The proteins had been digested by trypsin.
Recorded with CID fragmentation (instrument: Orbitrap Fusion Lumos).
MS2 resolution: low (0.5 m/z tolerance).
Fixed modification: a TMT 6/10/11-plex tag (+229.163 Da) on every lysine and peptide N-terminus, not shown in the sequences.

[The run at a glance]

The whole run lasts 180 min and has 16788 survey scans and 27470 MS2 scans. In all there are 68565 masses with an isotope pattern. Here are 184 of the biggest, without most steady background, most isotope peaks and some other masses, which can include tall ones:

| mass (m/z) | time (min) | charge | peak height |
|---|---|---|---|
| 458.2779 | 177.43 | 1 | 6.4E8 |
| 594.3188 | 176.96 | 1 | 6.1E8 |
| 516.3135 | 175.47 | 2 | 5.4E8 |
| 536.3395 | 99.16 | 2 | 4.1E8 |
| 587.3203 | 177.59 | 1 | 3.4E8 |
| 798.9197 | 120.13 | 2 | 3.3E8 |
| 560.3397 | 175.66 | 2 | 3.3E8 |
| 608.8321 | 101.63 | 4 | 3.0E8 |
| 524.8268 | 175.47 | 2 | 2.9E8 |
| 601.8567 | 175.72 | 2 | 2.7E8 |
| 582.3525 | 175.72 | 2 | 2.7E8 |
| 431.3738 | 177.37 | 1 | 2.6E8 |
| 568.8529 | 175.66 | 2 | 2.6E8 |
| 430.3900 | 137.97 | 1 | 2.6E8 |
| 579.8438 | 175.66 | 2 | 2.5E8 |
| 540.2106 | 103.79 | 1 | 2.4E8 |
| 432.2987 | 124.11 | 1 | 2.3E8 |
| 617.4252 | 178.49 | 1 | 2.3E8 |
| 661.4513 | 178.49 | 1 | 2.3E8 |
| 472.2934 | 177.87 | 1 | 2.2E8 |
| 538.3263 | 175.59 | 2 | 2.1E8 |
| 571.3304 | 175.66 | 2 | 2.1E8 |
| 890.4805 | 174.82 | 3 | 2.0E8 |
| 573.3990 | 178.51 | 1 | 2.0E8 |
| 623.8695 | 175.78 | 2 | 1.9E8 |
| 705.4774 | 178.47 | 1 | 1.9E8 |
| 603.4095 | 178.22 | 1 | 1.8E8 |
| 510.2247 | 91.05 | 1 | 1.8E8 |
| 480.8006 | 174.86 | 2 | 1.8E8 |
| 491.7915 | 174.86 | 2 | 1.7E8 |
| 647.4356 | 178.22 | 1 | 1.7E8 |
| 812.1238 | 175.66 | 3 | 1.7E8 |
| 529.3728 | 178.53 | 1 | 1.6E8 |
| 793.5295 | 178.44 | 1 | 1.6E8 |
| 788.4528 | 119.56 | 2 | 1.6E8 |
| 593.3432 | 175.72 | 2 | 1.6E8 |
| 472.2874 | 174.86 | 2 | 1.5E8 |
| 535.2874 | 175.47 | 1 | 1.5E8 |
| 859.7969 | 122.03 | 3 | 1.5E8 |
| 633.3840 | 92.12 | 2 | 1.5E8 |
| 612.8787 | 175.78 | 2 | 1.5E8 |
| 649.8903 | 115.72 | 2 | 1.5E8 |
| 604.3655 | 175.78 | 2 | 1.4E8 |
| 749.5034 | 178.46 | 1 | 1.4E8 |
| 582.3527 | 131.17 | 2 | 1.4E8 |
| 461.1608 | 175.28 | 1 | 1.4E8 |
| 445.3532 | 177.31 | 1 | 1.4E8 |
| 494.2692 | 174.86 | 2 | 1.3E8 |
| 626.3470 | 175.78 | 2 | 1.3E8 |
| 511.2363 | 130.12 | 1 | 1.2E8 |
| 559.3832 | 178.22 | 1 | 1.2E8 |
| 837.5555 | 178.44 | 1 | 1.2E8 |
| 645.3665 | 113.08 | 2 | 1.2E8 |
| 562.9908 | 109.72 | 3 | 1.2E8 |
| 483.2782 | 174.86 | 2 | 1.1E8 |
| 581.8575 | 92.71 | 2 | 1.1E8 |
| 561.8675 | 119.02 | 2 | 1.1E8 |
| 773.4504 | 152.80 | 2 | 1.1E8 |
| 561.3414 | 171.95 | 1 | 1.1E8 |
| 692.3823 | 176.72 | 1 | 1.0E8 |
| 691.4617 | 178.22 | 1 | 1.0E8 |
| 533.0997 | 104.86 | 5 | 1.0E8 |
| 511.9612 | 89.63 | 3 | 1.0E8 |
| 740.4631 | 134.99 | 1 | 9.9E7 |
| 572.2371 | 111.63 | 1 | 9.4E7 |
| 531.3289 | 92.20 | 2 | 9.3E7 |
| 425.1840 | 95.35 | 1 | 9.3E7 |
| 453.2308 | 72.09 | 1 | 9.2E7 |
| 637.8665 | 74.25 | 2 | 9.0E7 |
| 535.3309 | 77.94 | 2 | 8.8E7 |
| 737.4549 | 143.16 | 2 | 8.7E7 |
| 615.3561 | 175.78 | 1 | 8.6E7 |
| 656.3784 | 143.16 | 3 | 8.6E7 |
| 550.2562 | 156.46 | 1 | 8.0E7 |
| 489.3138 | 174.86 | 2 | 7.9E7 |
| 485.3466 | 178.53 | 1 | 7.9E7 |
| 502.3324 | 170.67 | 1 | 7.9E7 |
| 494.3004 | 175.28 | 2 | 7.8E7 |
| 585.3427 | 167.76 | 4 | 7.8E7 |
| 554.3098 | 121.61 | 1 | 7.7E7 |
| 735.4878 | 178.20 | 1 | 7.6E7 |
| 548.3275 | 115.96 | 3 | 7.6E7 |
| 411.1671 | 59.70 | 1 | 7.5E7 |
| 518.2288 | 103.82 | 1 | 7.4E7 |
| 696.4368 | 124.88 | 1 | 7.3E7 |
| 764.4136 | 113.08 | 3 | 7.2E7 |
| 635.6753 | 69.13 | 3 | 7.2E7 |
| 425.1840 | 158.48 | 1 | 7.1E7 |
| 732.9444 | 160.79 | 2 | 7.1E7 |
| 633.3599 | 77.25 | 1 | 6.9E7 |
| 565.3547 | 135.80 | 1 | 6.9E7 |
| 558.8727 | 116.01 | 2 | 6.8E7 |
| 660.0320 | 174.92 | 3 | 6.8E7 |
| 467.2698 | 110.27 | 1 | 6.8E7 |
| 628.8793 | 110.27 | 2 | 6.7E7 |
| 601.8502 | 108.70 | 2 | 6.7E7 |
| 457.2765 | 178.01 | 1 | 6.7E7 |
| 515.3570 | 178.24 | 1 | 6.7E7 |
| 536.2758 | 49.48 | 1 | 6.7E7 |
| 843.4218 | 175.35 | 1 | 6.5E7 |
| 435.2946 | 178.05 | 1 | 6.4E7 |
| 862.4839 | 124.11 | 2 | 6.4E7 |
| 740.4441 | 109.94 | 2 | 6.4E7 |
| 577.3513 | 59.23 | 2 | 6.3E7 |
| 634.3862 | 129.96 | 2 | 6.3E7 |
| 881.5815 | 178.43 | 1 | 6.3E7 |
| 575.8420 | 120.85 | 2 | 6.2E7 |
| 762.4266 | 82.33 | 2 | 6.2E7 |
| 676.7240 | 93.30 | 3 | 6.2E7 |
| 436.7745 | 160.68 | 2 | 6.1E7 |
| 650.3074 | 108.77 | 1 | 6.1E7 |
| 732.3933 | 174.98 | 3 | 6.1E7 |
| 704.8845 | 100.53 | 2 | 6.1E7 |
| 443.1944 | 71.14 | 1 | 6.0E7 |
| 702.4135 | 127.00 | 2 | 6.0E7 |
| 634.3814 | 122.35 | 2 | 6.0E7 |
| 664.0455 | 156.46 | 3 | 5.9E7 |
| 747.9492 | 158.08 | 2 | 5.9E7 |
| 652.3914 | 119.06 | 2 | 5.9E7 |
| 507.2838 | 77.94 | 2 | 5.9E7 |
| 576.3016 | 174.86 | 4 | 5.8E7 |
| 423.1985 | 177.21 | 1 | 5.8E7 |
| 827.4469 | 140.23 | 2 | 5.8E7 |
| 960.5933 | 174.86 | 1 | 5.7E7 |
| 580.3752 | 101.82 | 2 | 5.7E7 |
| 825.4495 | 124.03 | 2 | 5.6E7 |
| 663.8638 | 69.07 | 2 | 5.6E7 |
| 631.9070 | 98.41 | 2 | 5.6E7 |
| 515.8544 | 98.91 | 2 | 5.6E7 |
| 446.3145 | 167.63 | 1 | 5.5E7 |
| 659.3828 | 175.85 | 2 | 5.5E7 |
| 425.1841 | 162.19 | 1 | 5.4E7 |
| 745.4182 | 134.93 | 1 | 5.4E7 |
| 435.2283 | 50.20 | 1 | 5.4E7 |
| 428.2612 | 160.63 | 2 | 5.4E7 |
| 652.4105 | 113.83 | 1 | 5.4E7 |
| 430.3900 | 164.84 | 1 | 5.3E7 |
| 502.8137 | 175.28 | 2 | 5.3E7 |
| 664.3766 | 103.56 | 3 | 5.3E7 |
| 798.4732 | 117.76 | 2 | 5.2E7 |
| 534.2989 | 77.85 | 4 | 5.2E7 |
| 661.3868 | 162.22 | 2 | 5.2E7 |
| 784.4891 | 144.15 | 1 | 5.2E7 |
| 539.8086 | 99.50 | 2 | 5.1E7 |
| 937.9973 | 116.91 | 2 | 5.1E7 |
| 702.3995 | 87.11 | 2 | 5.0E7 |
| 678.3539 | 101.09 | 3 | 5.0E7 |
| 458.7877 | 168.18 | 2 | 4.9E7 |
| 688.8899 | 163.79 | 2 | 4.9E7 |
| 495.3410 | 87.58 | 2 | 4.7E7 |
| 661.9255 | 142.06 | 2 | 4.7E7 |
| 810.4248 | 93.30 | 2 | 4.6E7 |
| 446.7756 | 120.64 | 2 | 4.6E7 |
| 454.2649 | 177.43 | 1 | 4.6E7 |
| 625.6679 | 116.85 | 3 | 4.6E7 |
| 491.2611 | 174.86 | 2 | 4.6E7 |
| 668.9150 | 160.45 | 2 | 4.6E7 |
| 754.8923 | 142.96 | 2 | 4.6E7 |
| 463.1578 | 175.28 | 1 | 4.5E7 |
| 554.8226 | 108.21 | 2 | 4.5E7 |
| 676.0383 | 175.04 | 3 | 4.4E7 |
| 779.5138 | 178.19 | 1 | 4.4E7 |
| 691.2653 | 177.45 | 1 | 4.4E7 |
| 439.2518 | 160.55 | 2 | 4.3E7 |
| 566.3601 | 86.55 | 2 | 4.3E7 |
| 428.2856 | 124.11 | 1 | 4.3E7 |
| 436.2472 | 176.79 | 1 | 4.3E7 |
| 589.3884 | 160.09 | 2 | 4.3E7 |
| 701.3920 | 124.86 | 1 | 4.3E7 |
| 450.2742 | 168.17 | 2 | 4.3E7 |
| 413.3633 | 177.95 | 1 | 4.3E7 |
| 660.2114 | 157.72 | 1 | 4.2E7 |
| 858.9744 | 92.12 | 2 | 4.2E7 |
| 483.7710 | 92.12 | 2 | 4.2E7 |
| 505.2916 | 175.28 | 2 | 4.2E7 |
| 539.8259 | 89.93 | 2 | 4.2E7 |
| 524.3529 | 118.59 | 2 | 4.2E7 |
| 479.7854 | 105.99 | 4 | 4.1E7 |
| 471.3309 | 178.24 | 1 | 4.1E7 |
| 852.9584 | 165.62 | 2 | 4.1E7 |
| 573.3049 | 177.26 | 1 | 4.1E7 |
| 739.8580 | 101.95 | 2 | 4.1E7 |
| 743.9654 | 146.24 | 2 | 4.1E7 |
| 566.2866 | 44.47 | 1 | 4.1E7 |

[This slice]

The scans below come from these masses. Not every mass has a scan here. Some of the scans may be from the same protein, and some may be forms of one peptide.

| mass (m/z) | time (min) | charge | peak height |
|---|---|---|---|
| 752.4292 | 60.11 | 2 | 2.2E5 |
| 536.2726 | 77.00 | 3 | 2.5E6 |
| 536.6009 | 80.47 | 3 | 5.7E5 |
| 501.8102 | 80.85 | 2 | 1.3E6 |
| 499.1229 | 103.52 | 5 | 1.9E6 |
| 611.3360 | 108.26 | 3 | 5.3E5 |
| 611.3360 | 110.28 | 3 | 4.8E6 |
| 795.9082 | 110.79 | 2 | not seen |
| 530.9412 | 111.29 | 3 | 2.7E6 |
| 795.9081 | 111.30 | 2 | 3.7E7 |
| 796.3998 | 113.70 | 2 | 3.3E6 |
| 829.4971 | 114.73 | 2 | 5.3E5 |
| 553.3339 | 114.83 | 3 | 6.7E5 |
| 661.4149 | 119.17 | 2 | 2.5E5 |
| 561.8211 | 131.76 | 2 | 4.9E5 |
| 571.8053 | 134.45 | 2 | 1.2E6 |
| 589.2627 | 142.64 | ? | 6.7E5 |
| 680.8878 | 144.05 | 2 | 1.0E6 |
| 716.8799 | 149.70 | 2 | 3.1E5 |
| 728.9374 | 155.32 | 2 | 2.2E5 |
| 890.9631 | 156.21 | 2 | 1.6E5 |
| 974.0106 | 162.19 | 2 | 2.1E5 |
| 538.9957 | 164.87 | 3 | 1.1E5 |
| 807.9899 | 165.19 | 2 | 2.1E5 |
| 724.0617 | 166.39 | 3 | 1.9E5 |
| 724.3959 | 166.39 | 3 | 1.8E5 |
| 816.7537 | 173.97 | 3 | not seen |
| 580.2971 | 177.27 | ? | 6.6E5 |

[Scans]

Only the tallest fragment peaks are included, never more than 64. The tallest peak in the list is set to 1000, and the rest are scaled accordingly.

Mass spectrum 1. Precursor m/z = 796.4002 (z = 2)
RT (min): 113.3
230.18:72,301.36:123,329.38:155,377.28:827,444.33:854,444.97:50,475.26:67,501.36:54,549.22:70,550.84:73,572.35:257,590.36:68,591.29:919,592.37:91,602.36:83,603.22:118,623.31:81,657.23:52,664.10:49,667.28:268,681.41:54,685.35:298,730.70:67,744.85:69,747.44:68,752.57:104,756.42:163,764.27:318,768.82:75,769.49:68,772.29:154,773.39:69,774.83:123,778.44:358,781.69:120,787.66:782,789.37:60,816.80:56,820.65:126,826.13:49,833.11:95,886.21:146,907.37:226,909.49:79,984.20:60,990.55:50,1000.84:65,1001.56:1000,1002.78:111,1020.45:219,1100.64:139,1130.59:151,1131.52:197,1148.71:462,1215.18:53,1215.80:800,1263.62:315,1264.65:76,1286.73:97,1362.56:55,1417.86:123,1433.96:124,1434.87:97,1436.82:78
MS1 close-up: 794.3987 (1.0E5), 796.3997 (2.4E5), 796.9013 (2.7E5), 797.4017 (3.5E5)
Call: VDQLSNDVN[+0.9840]AMR
Match confidence: near certain, 99%
Assigned peaks: 377.28 -> y3, 591.29 -> y5, 820.65 -> y7, 907.37 -> y8, 1020.45 -> y9, 1148.71 -> y10, 1263.62 -> y11, 329.38 -> b1, 444.33 -> b2, 572.35 -> b3, 685.35 -> b4, 772.29 -> b5, 1001.56 -> b7, 1100.64 -> b8, 1215.80 -> b9, 1286.73 -> b10, 1417.86 -> b11, 475.26 -> y4-NH3, 1130.59 -> y10-H2O, 1131.52 -> y10-NH3, 623.31 -> y11-H2O²⁺, 667.28 -> b4-H2O, 301.36 -> a1, 787.66 -> precursor-H2O²⁺, 592.37 -> y5 iso1, 773.39 -> b5 iso1, 1264.65 -> y11 iso1

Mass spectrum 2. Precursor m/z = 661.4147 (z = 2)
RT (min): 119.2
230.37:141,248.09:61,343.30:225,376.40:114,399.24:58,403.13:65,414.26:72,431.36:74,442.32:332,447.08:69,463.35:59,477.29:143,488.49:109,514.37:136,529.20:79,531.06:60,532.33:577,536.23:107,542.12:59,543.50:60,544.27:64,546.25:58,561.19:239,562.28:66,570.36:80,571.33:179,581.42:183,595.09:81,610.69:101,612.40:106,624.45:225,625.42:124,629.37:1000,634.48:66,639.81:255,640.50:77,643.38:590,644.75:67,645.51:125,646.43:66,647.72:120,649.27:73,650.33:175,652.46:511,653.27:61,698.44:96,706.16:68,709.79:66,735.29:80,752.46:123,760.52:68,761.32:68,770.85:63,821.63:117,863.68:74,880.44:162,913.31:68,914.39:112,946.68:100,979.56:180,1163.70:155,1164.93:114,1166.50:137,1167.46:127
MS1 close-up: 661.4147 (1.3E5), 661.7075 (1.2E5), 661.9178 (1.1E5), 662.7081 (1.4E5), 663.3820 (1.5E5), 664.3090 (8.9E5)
Call: LVQQFTK
Match confidence: near certain, 99%
Assigned peaks: 376.40 -> y1, 477.29 -> y2, 624.45 -> y3, 752.46 -> y4, 880.44 -> y5, 979.56 -> y6, 343.30 -> b1, 442.32 -> b2, 570.36 -> b3, 698.44 -> b4, 946.68 -> b6, 414.26 -> a2, 652.46 -> precursor-H2O²⁺

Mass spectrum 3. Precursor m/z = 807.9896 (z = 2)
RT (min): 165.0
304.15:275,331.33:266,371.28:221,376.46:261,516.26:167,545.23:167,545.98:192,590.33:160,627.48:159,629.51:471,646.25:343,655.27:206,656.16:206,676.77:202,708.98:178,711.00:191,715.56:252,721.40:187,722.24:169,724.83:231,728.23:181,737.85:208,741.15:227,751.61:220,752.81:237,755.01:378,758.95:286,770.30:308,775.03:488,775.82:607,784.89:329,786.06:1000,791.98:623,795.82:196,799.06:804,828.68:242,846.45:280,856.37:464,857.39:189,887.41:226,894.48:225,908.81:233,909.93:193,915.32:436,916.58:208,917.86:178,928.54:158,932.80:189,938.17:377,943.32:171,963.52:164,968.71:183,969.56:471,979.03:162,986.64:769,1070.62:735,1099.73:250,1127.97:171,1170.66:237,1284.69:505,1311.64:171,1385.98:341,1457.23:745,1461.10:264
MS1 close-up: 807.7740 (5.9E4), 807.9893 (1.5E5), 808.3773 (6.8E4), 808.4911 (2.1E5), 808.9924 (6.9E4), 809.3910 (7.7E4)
Call: TTLTLQVIAAAQR
Match confidence: near certain, 99%
Assigned peaks: 516.26 -> y5, 629.51 -> y6, 728.23 -> y7, 856.37 -> y8, 969.56 -> y9, 1070.62 -> y10, 1284.69 -> y12, 331.33 -> b1, 545.23 -> b3, 646.25 -> b4, 887.41 -> b6, 986.64 -> b7, 1099.73 -> b8, 1170.66 -> b9, 968.71 -> b7-H2O, 799.06 -> precursor-H2O²⁺, 857.39 -> y8 iso1

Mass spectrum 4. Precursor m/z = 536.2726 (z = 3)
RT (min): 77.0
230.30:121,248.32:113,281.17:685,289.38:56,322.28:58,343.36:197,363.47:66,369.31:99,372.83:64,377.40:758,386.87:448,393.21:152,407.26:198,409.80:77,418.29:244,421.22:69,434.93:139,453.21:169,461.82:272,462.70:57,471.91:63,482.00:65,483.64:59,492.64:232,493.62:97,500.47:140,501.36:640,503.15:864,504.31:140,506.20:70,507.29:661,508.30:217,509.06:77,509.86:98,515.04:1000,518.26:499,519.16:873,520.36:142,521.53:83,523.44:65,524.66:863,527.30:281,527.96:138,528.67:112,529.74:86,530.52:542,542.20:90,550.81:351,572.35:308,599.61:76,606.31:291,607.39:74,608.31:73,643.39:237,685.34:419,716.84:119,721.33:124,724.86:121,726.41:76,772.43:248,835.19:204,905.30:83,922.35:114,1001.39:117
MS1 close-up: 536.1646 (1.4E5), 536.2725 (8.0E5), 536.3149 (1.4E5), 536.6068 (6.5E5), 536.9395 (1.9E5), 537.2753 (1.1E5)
Against scan 1, the neutral mass is about 15.01 Da heavier. Recurring here: that scan's b3, b4, b5 and b7. Shifted by that mass: that scan's y5 to 606.31, y8 to 922.35.
Call: VDQLSNDVNAM[+15.9949]R
Match confidence: near certain, 99%
Assigned peaks: 322.28 -> y2, 393.21 -> y3, 507.29 -> y4, 606.31 -> y5, 721.33 -> y6, 418.29 -> y7²⁺, 922.35 -> y8, 461.82 -> y8²⁺, 518.26 -> y9²⁺, 572.35 -> b3, 685.34 -> b4, 343.36 -> b4²⁺, 772.43 -> b5, 386.87 -> b5²⁺, 1001.39 -> b7, 501.36 -> b7²⁺, 550.81 -> b8²⁺, 643.39 -> b10²⁺, 716.84 -> b11²⁺, 434.93 -> b6-H2O²⁺, 530.52 -> precursor-H2O³⁺, 508.30 -> y4 iso1, 607.39 -> y5 iso1

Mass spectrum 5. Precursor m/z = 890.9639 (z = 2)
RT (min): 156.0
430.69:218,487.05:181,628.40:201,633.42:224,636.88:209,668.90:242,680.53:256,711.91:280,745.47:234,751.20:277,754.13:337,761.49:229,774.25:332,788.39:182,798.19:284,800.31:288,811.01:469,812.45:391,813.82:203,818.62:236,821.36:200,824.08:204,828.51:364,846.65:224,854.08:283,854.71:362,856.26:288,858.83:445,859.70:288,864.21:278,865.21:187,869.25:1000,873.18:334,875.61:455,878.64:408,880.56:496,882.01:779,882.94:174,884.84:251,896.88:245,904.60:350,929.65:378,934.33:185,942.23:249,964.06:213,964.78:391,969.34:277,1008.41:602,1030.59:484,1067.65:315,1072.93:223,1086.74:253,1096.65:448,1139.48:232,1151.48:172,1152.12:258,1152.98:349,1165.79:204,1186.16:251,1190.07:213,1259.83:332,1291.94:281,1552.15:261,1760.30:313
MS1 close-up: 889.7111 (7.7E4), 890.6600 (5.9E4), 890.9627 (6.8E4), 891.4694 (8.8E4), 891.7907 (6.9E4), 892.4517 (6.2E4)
Call: MENFTTNLNQLAR
Match confidence: very likely, 90%
Assigned peaks: 828.51 -> y7, 929.65 -> y8, 1030.59 -> y9, 1291.94 -> y11, 751.20 -> b4, 1067.65 -> b7, 882.01 -> precursor-H2O²⁺

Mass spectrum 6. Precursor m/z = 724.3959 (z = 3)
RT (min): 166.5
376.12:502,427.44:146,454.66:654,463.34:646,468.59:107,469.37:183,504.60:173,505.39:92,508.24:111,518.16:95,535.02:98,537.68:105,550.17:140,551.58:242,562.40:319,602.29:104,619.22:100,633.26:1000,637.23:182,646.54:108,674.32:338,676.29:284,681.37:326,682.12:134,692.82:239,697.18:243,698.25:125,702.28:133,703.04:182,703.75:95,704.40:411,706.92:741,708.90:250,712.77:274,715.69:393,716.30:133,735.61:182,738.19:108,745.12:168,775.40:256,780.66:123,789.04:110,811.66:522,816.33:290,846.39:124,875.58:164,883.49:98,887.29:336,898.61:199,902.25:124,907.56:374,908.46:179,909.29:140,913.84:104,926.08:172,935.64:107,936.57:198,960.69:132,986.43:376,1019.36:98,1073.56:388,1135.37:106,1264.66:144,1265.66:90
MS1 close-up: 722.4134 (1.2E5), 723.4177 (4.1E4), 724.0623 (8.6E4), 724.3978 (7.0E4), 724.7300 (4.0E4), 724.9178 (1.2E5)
Call: LM[+15.9949]GGGAGFAQQPLFSSK at M+1
Match confidence: toss-up, 40%
Not ruled out: LM[+15.9949]GGGAGFAQQ[+0.9840]PLFSSK - long shot, 30%; LM[+15.9949]GGGAGFAQ[+0.9840]QPLFSSK - long shot, 25%
Assigned peaks, assuming the first: 376.12 -> y1, 463.34 -> y2, 550.17 -> y3, 907.56 -> y6, 936.57 -> b8, 504.60 -> b9²⁺, 908.46 -> y6 iso1

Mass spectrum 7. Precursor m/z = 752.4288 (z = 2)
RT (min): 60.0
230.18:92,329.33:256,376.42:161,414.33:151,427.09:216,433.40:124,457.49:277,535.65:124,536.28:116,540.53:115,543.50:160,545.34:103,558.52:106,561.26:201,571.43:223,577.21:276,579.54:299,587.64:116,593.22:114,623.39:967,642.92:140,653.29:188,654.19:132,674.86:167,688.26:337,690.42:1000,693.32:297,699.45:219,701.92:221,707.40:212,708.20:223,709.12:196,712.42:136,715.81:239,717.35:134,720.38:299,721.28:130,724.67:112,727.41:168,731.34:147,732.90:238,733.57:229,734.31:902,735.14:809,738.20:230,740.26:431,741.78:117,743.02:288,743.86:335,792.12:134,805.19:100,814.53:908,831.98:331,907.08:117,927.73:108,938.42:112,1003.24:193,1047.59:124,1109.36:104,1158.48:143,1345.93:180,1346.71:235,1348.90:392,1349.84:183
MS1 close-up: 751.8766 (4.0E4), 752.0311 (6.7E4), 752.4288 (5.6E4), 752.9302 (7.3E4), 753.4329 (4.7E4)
Call: VQNQDLGSGK
Match confidence: near certain, 99%
Assigned peaks: 376.42 -> y1, 433.40 -> y2, 577.21 -> y4, 690.42 -> y5, 1047.59 -> y8, 329.33 -> b1, 457.49 -> b2, 571.43 -> b3, 699.45 -> b4, 814.53 -> b5, 927.73 -> b6, 543.50 -> a3, 743.86 -> precursor-H2O²⁺

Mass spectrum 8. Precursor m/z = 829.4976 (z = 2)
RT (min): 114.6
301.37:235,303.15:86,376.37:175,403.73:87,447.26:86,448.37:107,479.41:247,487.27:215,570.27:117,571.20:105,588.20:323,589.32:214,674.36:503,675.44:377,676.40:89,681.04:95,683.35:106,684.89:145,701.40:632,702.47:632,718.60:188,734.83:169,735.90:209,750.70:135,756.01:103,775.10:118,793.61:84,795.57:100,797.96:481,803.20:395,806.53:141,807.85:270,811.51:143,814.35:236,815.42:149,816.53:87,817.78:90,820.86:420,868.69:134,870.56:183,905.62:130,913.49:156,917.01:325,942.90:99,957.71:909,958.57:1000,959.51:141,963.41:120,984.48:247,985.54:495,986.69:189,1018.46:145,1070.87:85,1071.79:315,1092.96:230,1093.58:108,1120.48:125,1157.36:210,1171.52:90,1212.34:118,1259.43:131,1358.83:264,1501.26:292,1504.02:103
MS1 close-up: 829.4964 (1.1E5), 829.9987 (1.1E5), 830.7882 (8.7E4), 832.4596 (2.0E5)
Call: AVSTLPADVQAK
Match confidence: near certain, 99%
Assigned peaks: 376.37 -> y1, 447.26 -> y2, 674.36 -> y4, 957.71 -> y7, 479.41 -> y7²⁺, 1171.52 -> y9, 487.27 -> b3, 588.20 -> b4, 701.40 -> b5, 984.48 -> b8, 570.27 -> b4-H2O, 683.35 -> b5-H2O, 820.86 -> precursor-H2O²⁺

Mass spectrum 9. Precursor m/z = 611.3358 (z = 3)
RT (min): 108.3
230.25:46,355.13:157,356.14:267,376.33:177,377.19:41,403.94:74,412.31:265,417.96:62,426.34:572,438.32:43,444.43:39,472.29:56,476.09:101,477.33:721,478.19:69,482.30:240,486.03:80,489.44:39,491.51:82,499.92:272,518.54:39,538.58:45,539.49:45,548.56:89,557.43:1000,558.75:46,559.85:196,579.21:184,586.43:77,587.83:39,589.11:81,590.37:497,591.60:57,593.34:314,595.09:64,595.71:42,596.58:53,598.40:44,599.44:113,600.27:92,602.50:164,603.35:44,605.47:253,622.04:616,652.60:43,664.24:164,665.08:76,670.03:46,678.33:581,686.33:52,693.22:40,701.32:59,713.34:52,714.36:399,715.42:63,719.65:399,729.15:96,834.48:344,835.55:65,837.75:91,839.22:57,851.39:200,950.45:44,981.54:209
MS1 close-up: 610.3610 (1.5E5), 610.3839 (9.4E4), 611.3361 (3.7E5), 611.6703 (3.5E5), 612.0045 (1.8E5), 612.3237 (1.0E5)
Call: LENQHFDEITK
Match confidence: near certain, 99%
Assigned peaks: 376.33 -> y1, 477.33 -> y2, 590.37 -> y3, 834.48 -> y5, 981.54 -> y6, 559.85 -> y7²⁺, 472.29 -> b2, 586.43 -> b3, 714.36 -> b4, 851.39 -> b5, 426.34 -> b5²⁺, 499.92 -> b6²⁺, 557.43 -> b7²⁺, 622.04 -> b8²⁺, 678.33 -> b9²⁺, 729.15 -> b10²⁺, 482.30 -> y6-H2O²⁺, 605.47 -> precursor-H2O³⁺, 377.19 -> y1 iso1, 478.19 -> y2 iso1, 715.42 -> b4 iso1, 835.55 -> y5 iso1

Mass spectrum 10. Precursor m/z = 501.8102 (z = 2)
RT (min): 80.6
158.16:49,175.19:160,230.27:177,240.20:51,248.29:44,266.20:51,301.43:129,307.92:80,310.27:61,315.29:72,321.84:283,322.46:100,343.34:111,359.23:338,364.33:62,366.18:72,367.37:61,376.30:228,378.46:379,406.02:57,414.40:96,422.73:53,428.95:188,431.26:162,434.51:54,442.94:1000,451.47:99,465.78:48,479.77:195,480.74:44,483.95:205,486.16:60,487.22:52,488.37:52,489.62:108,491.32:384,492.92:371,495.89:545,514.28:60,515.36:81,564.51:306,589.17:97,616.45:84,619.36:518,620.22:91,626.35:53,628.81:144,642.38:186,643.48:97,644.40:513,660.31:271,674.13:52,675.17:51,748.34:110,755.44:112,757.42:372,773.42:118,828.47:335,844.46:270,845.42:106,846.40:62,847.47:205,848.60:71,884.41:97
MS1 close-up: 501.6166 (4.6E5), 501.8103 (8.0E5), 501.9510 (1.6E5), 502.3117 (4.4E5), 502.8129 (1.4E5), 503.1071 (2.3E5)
Call: LATELAR
Match confidence: near certain, 98%
Assigned peaks: 175.19 -> y1, 359.23 -> y3, 589.17 -> y5, 660.31 -> y6, 343.34 -> b1, 414.40 -> b2, 515.36 -> b3, 644.40 -> b4, 757.42 -> b5, 828.47 -> b6, 158.16 -> y1-NH3, 642.38 -> y6-H2O, 626.35 -> b4-H2O, 315.29 -> a1, 492.92 -> precursor-H2O²⁺, 643.48 -> y6-H2O iso1

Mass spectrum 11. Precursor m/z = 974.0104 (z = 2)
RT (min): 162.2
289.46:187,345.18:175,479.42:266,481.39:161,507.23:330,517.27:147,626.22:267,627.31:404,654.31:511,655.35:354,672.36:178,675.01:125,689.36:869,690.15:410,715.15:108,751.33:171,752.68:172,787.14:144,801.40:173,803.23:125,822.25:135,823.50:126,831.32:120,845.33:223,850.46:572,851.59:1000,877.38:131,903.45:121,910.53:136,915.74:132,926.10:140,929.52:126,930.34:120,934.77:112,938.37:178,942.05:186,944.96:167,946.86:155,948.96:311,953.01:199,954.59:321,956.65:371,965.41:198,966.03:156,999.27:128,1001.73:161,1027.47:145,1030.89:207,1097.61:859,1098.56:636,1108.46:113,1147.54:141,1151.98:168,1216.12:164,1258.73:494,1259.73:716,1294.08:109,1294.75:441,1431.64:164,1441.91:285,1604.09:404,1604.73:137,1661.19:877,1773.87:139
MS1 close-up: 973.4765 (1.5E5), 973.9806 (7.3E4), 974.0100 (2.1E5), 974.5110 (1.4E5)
Call: GGYFPVPPVDSAQDIR
Match confidence: near certain, 99%
Assigned peaks: 689.36 -> y6, 903.45 -> y8, 1097.61 -> y10, 1604.09 -> y14, 507.23 -> b3, 654.31 -> b4, 751.33 -> b5, 850.46 -> b6, 1258.73 -> b10, 672.36 -> y6-NH3, 929.52 -> b7-H2O, 479.42 -> a3, 1098.56 -> y10 iso1

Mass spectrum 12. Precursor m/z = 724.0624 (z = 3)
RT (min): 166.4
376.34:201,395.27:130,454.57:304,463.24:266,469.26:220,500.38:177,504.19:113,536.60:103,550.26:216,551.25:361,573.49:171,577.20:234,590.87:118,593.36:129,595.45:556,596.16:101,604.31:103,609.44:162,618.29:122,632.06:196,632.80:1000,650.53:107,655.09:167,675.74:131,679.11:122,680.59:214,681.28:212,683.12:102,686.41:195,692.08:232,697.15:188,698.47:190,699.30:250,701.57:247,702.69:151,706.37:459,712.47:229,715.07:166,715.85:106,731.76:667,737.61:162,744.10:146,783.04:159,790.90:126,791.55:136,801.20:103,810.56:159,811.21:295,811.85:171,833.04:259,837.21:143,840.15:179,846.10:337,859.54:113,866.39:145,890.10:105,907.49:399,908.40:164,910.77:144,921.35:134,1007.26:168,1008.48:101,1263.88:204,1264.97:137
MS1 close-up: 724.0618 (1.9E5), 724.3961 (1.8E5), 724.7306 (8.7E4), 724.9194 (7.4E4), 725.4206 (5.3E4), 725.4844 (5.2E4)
Call: LM[+15.9949]GGGAGFAQQPLFSSK
Match confidence: near certain, 99%
Assigned peaks: 376.34 -> y1, 463.24 -> y2, 550.26 -> y3, 810.56 -> y5, 907.49 -> y6, 618.29 -> y9²⁺, 604.31 -> b4, 504.19 -> b9²⁺, 632.80 -> b11²⁺, 681.28 -> b12²⁺, 737.61 -> b13²⁺, 908.40 -> y6 iso1

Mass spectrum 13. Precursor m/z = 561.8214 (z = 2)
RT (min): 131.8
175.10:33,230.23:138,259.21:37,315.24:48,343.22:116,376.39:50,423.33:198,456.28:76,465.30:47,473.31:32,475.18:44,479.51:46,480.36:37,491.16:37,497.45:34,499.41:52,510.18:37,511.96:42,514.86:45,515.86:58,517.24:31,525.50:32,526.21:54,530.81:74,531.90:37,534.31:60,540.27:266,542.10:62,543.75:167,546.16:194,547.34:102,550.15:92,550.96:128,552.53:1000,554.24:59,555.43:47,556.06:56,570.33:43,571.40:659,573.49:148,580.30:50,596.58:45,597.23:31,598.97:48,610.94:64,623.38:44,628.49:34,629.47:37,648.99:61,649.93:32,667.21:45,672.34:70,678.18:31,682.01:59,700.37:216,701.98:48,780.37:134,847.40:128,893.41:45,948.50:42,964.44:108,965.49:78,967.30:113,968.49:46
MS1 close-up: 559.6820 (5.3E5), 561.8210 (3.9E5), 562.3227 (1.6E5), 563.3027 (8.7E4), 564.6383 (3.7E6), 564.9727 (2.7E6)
Call: ILDEFTR
Match confidence: very likely, 95%
Assigned peaks: 175.10 -> y1, 423.33 -> y3, 667.21 -> y5, 780.37 -> y6, 343.22 -> b1, 456.28 -> b2, 571.40 -> b3, 700.37 -> b4, 847.40 -> b5, 948.50 -> b6, 259.21 -> y2-NH3, 534.31 -> y4-H2O, 315.24 -> a1, 552.53 -> precursor-H2O²⁺

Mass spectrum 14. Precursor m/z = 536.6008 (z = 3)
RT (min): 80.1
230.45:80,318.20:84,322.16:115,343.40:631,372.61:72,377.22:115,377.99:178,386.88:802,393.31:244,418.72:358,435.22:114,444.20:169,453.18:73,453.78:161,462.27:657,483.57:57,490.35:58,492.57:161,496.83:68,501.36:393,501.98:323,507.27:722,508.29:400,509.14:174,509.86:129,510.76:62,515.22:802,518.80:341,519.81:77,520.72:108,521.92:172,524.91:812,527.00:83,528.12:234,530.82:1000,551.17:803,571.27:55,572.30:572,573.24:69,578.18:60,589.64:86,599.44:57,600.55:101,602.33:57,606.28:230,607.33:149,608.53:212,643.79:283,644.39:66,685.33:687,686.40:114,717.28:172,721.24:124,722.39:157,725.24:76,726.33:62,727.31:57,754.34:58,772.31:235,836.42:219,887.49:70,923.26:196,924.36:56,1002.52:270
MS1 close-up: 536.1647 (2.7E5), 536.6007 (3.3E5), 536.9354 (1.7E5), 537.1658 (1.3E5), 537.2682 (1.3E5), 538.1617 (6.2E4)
Compared with scan 4, the neutral mass is about 0.98 Da heavier. Shared peaks include that scan's b11²⁺, y2, y3, y4, y5, y6, y7²⁺ and y8²⁺.
Call: VDQLSN[+0.9840]DVNAM[+15.9949]R
Match confidence: very likely, 95%
Assigned peaks: 322.16 -> y2, 393.31 -> y3, 507.27 -> y4, 606.28 -> y5, 721.24 -> y6, 836.42 -> y7, 418.72 -> y7²⁺, 923.26 -> y8, 462.27 -> y8²⁺, 518.80 -> y9²⁺, 572.30 -> b3, 685.33 -> b4, 772.31 -> b5, 887.49 -> b6, 1002.52 -> b7, 501.98 -> b7²⁺, 551.17 -> b8²⁺, 608.53 -> b9²⁺, 643.79 -> b10²⁺, 717.28 -> b11²⁺, 453.18 -> y8-H2O²⁺, 509.86 -> y9-H2O²⁺, 754.34 -> b5-H2O, 435.22 -> b6-H2O²⁺, 599.44 -> b9-H2O²⁺, 444.20 -> b2 or b6²⁺, 530.82 -> precursor-H2O³⁺, 573.24 -> b3 iso1, 686.40 -> b4 iso1, 924.36 -> y8 iso1

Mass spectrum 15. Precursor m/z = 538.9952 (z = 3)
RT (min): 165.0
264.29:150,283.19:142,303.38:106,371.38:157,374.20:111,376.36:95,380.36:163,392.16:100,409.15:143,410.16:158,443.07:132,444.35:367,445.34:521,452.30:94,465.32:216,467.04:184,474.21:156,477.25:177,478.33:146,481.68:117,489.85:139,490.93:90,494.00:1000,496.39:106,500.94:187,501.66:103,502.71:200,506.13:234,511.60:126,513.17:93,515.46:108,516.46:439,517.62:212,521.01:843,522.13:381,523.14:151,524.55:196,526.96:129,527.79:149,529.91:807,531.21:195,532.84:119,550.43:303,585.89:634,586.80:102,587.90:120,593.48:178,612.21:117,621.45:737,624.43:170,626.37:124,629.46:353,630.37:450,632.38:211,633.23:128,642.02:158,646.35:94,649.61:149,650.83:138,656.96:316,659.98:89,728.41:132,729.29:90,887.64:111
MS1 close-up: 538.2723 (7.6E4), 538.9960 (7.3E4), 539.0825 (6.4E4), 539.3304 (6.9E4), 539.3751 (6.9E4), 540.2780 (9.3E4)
Same neutral mass as scan 3, at another charge and at about the same time. The peaks in common include that scan's b4, b6, y5, y6 and y7.
Call: TTLTLQVIAAAQR
Match confidence: very likely, 90%
Assigned peaks: 374.20 -> y3, 445.34 -> y4, 516.46 -> y5, 629.46 -> y6, 728.41 -> y7, 646.35 -> b4, 887.64 -> b6, 444.35 -> b6²⁺, 494.00 -> b7²⁺, 550.43 -> b8²⁺, 585.89 -> b9²⁺, 621.45 -> b10²⁺, 656.96 -> b11²⁺, 303.38 -> y2 or a1

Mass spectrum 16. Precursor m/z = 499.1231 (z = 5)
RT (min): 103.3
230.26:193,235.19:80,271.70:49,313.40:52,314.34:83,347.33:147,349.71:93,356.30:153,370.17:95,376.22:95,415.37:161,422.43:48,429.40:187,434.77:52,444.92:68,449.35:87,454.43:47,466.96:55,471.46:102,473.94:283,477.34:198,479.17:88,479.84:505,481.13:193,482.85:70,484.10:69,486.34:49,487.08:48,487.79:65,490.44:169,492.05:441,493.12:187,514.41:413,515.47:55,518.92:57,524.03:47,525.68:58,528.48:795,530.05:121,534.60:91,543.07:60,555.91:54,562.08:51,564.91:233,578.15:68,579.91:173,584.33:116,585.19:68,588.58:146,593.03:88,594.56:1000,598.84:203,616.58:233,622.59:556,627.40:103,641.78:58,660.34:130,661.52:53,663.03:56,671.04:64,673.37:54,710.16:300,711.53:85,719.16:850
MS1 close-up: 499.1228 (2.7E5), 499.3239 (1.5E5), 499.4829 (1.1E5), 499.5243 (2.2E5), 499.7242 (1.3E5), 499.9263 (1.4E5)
Call: GQVLAKPGTIKPHTK
Match confidence: near certain, 99%
Assigned peaks: 376.22 -> y1, 477.34 -> y2, 711.53 -> y4, 356.30 -> y4²⁺, 719.16 -> y9²⁺, 479.84 -> y9³⁺, 622.59 -> y11³⁺, 660.34 -> y12³⁺, 415.37 -> b2, 514.41 -> b3, 627.40 -> b4, 528.48 -> b6²⁺, 594.56 -> b11³⁺, 486.34 -> a3, 515.47 -> b3 iso1

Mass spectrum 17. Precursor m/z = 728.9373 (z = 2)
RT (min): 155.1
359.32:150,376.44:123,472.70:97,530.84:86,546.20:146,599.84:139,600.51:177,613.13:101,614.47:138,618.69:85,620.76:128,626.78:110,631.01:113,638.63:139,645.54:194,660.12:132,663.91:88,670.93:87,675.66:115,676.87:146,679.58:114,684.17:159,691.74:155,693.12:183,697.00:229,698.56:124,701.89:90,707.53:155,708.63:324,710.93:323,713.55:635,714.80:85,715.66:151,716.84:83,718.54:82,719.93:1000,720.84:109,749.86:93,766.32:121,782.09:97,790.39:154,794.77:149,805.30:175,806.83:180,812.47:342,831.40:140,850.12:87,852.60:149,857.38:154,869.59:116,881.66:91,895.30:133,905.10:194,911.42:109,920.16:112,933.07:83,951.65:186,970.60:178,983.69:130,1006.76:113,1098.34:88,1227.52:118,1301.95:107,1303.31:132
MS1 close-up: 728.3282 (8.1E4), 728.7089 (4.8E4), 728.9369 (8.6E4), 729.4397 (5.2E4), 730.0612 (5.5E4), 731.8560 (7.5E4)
Call: EQLLVVNLSGR
Match confidence: near certain, 98%
Assigned peaks: 546.20 -> y5, 645.54 -> y6, 857.38 -> y8, 970.60 -> y9, 359.32 -> b1, 600.51 -> b3, 713.55 -> b4, 812.47 -> b5, 719.93 -> precursor-H2O²⁺

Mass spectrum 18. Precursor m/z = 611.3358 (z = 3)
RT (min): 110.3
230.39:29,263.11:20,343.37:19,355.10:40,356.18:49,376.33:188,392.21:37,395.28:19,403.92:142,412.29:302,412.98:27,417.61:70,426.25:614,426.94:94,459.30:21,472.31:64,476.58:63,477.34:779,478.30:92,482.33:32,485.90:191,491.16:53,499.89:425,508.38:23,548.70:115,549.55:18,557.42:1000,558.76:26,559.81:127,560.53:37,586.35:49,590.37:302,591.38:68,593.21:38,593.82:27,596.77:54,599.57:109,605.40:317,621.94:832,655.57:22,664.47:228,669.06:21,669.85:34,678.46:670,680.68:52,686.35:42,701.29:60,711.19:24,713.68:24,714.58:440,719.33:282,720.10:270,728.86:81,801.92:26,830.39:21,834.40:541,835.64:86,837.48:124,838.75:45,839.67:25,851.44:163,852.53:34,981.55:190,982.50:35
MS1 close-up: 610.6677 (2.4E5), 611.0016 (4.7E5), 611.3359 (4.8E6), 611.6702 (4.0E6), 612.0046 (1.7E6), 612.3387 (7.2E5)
The same precursor as scan 9, but 2 min later. The peaks in common include that scan's b9²⁺, b10²⁺, y1, y2, y3, y5, y6 and y7²⁺.
Call: LENQHFDEITK
Match confidence: near certain, 99%
Assigned peaks: 376.33 -> y1, 477.34 -> y2, 590.37 -> y3, 719.33 -> y4, 834.40 -> y5, 981.55 -> y6, 559.81 -> y7²⁺, 472.31 -> b2, 586.35 -> b3, 851.44 -> b5, 426.25 -> b5²⁺, 499.89 -> b6²⁺, 557.42 -> b7²⁺, 621.94 -> b8²⁺, 678.46 -> b9²⁺, 728.86 -> b10²⁺, 459.30 -> y2-H2O, 548.70 -> b7-H2O²⁺ or b7-NH3²⁺, 605.40 -> precursor-H2O³⁺, 478.30 -> y2 iso1, 591.38 -> y3 iso1, 852.53 -> b5 iso1, 982.50 -> y6 iso1

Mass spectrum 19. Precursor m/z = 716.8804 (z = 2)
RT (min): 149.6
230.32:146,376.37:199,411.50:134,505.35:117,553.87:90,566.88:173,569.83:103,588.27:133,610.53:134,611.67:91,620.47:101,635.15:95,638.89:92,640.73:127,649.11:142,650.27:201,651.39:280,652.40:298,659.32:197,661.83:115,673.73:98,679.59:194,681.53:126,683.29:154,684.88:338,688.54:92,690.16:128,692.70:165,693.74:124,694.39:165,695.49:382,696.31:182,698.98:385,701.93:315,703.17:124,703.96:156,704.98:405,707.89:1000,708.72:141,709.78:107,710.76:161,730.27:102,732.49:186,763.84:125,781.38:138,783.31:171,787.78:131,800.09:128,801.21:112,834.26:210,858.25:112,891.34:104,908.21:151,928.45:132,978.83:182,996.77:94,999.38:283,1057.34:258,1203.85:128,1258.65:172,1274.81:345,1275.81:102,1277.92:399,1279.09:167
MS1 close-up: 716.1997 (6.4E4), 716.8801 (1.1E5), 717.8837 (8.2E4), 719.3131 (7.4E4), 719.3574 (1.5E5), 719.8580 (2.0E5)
Call: GFSEMFEK
Match confidence: near certain, 98%
Assigned peaks: 376.37 -> y1, 505.35 -> y2, 652.40 -> y3, 783.31 -> y4, 999.38 -> y6, 650.27 -> b4, 781.38 -> b5, 928.45 -> b6, 1057.34 -> b7, 707.89 -> precursor-H2O²⁺

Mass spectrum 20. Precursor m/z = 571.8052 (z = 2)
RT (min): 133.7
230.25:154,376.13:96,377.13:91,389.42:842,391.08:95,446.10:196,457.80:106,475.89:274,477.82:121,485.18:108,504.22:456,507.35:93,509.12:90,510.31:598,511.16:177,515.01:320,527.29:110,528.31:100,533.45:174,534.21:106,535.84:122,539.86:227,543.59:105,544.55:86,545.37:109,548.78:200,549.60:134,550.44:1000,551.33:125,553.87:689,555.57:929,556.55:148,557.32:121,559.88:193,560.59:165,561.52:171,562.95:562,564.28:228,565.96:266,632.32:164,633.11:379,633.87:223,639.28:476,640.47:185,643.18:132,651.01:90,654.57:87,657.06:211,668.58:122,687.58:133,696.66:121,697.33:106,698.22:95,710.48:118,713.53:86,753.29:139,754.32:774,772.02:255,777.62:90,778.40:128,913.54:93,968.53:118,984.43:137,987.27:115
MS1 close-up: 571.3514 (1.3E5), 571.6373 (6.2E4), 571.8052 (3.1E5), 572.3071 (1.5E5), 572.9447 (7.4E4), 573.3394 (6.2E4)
Call: FFDDLTR
Match confidence: likely, 80%
Assigned peaks: 389.42 -> y3, 504.22 -> y4, 639.28 -> b3, 754.32 -> b4, 968.53 -> b6, 562.95 -> precursor-H2O²⁺, 640.47 -> b3 iso1

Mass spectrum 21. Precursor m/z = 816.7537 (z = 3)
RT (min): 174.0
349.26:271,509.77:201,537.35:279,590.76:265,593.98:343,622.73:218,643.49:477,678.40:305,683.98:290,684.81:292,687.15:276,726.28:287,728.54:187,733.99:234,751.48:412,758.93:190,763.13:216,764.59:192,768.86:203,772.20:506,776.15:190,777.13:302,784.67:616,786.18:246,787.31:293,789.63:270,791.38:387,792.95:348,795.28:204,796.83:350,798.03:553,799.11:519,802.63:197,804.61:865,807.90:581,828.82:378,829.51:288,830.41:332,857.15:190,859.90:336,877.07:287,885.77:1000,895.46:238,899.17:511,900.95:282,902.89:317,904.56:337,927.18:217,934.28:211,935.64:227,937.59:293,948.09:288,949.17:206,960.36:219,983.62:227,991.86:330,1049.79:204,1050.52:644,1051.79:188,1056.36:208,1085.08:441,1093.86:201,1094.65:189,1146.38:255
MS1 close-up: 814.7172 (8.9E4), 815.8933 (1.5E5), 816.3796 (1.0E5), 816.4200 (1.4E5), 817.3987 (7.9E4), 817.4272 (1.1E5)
Call: LAADTEENIDNQLLTEVSSR at M+1
Match confidence: very likely, 90%
Assigned peaks: 349.26 -> y3, 678.40 -> y6, 791.38 -> y7, 904.56 -> y8, 830.41 -> b6, 772.20 -> b12²⁺, 828.82 -> b13²⁺, 885.77 -> b14²⁺, 1050.52 -> b17²⁺, 1093.86 -> b18²⁺, 927.18 -> b15-H2O²⁺

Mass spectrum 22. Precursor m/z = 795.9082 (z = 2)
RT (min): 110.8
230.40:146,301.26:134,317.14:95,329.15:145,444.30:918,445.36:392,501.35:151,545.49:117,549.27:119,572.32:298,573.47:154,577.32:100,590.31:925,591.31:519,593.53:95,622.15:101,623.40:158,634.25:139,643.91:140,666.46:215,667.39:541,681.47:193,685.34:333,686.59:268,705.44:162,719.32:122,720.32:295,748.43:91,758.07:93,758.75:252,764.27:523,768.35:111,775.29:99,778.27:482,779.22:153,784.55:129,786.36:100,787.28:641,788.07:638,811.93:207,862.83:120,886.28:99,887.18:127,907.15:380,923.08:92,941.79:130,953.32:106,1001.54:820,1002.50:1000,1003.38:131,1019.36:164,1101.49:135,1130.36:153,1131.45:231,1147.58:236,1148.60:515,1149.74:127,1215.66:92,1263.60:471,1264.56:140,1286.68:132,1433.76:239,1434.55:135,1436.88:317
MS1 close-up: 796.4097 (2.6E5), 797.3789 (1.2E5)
Relative to scan 1, this peptide measures about 0.98 Da lighter. Recurring here: that scan's b1, b2, b3, b4 and b7.
Call: VDQLSNDVNAMR
Match confidence: near certain, 99%
Assigned peaks: 590.31 -> y5, 705.44 -> y6, 1019.36 -> y9, 1147.58 -> y10, 329.15 -> b1, 444.30 -> b2, 572.32 -> b3, 685.34 -> b4, 1001.54 -> b7, 1002.50 -> y9-NH3, 667.39 -> b4-H2O, 301.26 -> a1, 787.28 -> precursor-H2O²⁺, 1003.38 -> y9-NH3 iso1

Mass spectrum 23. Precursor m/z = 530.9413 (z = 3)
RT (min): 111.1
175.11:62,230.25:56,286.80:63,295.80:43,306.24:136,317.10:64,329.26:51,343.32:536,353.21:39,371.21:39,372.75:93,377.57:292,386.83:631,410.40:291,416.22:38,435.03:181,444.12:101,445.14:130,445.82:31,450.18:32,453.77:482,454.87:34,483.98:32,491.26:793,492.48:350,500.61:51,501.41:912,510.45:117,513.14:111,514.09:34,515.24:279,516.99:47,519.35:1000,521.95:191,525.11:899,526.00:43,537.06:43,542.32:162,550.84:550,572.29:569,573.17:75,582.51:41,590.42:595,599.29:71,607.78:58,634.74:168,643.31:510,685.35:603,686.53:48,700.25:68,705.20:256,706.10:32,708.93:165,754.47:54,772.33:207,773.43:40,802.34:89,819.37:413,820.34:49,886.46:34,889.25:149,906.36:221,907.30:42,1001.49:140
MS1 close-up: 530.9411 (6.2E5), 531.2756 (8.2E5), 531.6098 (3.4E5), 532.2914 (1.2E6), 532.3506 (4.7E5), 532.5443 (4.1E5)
Same neutral mass as scan 22, at another charge and at about the same time. Recurring here: scan 22's b1, b3, b4, b7, y5 and y6.
Call: VDQLSNDVNAMR
Match confidence: near certain, 99%
Assigned peaks: 175.11 -> y1, 306.24 -> y2, 491.26 -> y4, 590.42 -> y5, 295.80 -> y5²⁺, 705.20 -> y6, 353.21 -> y6²⁺, 819.37 -> y7, 410.40 -> y7²⁺, 906.36 -> y8, 453.77 -> y8²⁺, 510.45 -> y9²⁺, 329.26 -> b1, 572.29 -> b3, 685.35 -> b4, 772.33 -> b5, 886.46 -> b6, 1001.49 -> b7, 501.41 -> b7²⁺, 550.84 -> b8²⁺, 607.78 -> b9²⁺, 643.31 -> b10²⁺, 708.93 -> b11²⁺, 802.34 -> y7-NH3, 754.47 -> b5-H2O, 416.22 -> a2, 444.12 -> b2 or b6²⁺, 445.14 -> y8-NH3²⁺ or y8-H2O²⁺, 525.11 -> precursor-H2O³⁺, 573.17 -> b3 iso1, 686.53 -> b4 iso1, 706.10 -> y6 iso1, 773.43 -> b5 iso1, 820.34 -> y7 iso1, 907.30 -> y8 iso1

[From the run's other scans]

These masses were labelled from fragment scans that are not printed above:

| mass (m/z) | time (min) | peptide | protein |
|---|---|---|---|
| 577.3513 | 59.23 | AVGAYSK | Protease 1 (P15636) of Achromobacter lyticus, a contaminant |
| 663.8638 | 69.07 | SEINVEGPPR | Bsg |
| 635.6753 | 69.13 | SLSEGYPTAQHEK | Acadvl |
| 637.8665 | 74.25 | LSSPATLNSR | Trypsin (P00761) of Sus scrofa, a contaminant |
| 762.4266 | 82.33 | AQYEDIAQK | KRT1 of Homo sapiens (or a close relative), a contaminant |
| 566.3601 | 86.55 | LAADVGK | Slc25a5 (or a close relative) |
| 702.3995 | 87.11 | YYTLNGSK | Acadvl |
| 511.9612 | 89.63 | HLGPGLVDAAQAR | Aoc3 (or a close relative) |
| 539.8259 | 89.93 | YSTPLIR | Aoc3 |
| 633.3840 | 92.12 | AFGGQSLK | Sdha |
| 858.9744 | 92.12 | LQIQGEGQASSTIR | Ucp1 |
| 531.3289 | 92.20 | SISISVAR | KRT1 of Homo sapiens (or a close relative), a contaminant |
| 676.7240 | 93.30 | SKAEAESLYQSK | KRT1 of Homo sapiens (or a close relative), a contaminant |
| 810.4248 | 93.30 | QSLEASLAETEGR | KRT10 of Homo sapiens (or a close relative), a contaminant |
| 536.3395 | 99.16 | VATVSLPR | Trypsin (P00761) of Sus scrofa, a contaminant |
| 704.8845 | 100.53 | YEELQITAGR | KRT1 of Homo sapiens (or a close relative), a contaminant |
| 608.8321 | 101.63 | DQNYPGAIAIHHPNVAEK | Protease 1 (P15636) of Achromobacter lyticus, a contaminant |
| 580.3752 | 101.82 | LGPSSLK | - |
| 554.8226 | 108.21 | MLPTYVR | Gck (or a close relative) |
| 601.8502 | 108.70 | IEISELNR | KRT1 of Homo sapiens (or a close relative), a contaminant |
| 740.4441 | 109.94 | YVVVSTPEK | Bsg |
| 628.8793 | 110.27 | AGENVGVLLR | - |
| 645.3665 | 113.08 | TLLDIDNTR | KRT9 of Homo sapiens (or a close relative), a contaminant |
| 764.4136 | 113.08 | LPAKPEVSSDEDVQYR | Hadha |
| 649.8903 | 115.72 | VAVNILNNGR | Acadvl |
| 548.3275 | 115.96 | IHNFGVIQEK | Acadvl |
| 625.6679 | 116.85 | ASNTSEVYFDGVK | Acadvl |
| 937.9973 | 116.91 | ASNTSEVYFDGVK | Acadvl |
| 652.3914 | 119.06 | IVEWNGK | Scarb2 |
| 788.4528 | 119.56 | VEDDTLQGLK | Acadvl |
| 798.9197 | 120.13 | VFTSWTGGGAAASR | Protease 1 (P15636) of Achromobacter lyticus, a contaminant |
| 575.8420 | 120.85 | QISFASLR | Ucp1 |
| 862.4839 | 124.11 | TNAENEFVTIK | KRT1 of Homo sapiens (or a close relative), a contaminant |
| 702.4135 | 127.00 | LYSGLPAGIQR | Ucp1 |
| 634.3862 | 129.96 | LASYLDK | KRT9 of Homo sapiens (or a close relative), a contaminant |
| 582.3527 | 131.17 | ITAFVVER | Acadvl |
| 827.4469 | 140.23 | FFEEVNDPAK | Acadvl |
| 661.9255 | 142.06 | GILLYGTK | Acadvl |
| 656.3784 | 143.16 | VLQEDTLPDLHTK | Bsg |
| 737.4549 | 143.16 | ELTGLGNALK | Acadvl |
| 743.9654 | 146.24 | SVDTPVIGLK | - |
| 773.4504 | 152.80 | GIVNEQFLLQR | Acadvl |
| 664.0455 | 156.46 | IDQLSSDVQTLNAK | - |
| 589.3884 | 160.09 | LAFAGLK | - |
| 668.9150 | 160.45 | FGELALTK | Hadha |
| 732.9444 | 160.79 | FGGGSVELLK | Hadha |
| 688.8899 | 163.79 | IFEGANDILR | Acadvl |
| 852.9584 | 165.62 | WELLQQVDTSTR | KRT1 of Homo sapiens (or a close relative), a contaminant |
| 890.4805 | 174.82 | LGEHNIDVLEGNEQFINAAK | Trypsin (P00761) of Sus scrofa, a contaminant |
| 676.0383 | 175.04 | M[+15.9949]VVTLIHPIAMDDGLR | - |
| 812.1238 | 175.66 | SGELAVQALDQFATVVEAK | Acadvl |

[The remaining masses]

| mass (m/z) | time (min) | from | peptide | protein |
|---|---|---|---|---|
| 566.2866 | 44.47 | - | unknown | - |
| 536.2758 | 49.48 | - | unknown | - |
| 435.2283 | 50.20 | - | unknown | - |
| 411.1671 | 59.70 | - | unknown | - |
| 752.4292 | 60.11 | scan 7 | VQNQDLGSGK | - |
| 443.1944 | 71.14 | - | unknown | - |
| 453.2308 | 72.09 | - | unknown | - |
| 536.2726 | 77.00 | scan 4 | VDQLSNDVNAM[+15.9949]R | - |
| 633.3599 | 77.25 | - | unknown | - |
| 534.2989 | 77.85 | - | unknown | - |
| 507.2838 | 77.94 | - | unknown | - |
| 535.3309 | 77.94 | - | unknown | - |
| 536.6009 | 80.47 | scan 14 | VDQLSN[+0.9840]DVNAM[+15.9949]R | - |
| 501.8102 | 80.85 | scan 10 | LATELAR | - |
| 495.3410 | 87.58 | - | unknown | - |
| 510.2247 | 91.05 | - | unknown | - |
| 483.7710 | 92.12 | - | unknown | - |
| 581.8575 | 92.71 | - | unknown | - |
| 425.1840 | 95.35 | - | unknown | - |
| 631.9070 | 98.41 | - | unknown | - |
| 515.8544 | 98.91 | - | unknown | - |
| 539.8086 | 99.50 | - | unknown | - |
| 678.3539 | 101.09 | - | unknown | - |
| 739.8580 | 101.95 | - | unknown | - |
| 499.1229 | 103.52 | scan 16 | GQVLAKPGTIKPHTK | - |
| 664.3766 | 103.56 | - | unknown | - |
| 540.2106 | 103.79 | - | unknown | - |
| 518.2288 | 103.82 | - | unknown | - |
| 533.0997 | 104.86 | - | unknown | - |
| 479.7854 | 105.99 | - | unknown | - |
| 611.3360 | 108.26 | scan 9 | LENQHFDEITK | - |
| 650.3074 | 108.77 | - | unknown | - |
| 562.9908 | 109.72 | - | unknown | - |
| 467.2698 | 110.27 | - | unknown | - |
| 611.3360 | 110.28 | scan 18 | LENQHFDEITK | - |
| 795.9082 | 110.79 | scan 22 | VDQLSNDVNAMR | - |
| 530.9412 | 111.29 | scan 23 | VDQLSNDVNAMR | - |
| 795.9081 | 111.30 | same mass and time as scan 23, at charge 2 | VDQLSNDVNAMR | - |
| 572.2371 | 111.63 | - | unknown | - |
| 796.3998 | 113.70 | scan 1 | VDQLSNDVN[+0.9840]AMR | - |
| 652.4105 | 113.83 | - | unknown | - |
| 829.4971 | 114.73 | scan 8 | AVSTLPADVQAK | - |
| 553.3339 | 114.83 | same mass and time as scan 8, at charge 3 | AVSTLPADVQAK | - |
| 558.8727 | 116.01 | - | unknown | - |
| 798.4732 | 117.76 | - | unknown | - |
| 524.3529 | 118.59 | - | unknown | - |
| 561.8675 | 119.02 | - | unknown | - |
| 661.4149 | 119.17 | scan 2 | LVQQFTK | - |
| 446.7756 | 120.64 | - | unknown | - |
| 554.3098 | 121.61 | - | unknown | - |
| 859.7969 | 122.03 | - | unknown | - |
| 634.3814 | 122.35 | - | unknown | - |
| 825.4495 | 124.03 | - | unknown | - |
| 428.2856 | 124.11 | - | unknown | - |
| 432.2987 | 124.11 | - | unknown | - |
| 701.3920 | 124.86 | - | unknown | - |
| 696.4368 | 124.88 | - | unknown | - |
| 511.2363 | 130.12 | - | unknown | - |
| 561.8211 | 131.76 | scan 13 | ILDEFTR | - |
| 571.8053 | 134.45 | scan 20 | FFDDLTR (uncertain) | - |
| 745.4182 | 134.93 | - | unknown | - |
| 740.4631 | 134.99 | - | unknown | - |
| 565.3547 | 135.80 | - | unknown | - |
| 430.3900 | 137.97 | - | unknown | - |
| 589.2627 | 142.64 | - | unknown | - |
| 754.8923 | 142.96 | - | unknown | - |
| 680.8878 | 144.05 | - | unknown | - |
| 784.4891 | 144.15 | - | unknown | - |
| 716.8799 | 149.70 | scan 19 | GFSEMFEK | - |
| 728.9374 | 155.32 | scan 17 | EQLLVVNLSGR | - |
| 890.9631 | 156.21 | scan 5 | MENFTTNLNQLAR | - |
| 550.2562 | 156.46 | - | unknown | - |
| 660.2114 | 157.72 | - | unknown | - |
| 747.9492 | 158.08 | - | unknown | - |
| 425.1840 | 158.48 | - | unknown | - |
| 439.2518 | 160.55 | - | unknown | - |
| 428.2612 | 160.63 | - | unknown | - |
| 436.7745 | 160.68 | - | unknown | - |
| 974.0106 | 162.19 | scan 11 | GGYFPVPPVDSAQDIR | - |
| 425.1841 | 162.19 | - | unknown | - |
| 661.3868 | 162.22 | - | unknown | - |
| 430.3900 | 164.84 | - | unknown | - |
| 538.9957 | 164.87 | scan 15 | TTLTLQVIAAAQR | - |
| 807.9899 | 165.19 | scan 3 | TTLTLQVIAAAQR | - |
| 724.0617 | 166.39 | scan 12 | LM[+15.9949]GGGAGFAQQPLFSSK | - |
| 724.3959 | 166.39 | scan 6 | LM[+15.9949]GGGAGFAQQPLFSSK at M+1 (uncertain) | - |
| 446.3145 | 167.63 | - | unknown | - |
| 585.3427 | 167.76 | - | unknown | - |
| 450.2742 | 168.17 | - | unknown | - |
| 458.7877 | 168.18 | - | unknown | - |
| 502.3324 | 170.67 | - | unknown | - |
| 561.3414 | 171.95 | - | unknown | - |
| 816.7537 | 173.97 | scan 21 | LAADTEENIDNQLLTEVSSR at M+1 | - |
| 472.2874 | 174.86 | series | probably an ethoxylated polymer, one of a series 44.026 Da apart in neutral mass | - |
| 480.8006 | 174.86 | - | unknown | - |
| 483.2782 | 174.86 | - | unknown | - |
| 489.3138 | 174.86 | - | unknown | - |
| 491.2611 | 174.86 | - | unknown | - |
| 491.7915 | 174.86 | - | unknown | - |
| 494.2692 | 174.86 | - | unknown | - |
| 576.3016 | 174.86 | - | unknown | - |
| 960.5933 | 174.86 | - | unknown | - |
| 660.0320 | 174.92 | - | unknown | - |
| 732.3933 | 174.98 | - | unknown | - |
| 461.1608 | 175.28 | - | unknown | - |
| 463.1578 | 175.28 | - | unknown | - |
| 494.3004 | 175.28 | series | probably an ethoxylated polymer, one of a series 44.026 Da apart in neutral mass | - |
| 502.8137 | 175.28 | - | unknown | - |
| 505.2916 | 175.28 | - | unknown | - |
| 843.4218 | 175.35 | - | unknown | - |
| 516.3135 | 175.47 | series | probably an ethoxylated polymer, one of a series 44.026 Da apart in neutral mass | - |
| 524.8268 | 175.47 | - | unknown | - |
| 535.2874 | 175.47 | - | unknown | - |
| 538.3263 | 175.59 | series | probably an ethoxylated polymer, one of a series 44.026 Da apart in neutral mass | - |
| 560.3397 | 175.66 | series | probably an ethoxylated polymer, one of a series 44.026 Da apart in neutral mass | - |
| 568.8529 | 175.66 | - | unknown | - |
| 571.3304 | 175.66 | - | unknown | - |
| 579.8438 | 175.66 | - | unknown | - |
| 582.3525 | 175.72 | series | probably an ethoxylated polymer, one of a series 44.026 Da apart in neutral mass | - |
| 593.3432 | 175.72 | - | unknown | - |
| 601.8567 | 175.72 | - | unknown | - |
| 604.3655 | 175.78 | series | probably an ethoxylated polymer, one of a series 44.026 Da apart in neutral mass | - |
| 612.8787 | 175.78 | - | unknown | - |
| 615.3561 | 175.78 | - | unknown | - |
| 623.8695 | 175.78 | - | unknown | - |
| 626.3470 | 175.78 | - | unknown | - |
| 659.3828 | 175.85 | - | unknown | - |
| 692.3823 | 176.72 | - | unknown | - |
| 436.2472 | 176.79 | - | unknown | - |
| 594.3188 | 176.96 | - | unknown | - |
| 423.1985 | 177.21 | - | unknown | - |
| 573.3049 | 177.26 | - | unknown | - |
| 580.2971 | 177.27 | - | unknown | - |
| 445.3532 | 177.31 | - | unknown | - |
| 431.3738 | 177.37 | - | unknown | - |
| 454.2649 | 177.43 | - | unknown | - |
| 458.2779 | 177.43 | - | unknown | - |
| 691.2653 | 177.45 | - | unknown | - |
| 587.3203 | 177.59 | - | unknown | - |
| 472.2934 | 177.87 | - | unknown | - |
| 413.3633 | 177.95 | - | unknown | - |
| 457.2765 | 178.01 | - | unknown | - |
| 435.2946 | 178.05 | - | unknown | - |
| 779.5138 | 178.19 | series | probably an ethoxylated polymer, one of a series 44.026 Da apart in neutral mass | - |
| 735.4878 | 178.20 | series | probably an ethoxylated polymer, one of a series 44.026 Da apart in neutral mass | - |
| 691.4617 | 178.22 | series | probably an ethoxylated polymer, one of a series 44.026 Da apart in neutral mass | - |
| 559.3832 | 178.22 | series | probably an ethoxylated polymer, one of a series 44.026 Da apart in neutral mass | - |
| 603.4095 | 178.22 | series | probably an ethoxylated polymer, one of a series 44.026 Da apart in neutral mass | - |
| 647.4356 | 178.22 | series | probably an ethoxylated polymer, one of a series 44.026 Da apart in neutral mass | - |
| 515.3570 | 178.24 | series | probably an ethoxylated polymer, one of a series 44.026 Da apart in neutral mass | - |
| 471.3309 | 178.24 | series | probably an ethoxylated polymer, one of a series 44.026 Da apart in neutral mass | - |
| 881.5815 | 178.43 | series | probably an ethoxylated polymer, one of a series 44.026 Da apart in neutral mass | - |
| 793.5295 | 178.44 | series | probably an ethoxylated polymer, one of a series 44.026 Da apart in neutral mass | - |
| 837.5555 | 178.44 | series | probably an ethoxylated polymer, one of a series 44.026 Da apart in neutral mass | - |
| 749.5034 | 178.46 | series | probably an ethoxylated polymer, one of a series 44.026 Da apart in neutral mass | - |
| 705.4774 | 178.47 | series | probably an ethoxylated polymer, one of a series 44.026 Da apart in neutral mass | - |
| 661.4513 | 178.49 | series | probably an ethoxylated polymer, one of a series 44.026 Da apart in neutral mass | - |
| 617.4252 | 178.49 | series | probably an ethoxylated polymer, one of a series 44.026 Da apart in neutral mass | - |
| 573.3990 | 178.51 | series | probably an ethoxylated polymer, one of a series 44.026 Da apart in neutral mass | - |
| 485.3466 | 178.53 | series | probably an ethoxylated polymer, one of a series 44.026 Da apart in neutral mass | - |
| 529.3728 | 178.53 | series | probably an ethoxylated polymer, one of a series 44.026 Da apart in neutral mass | - |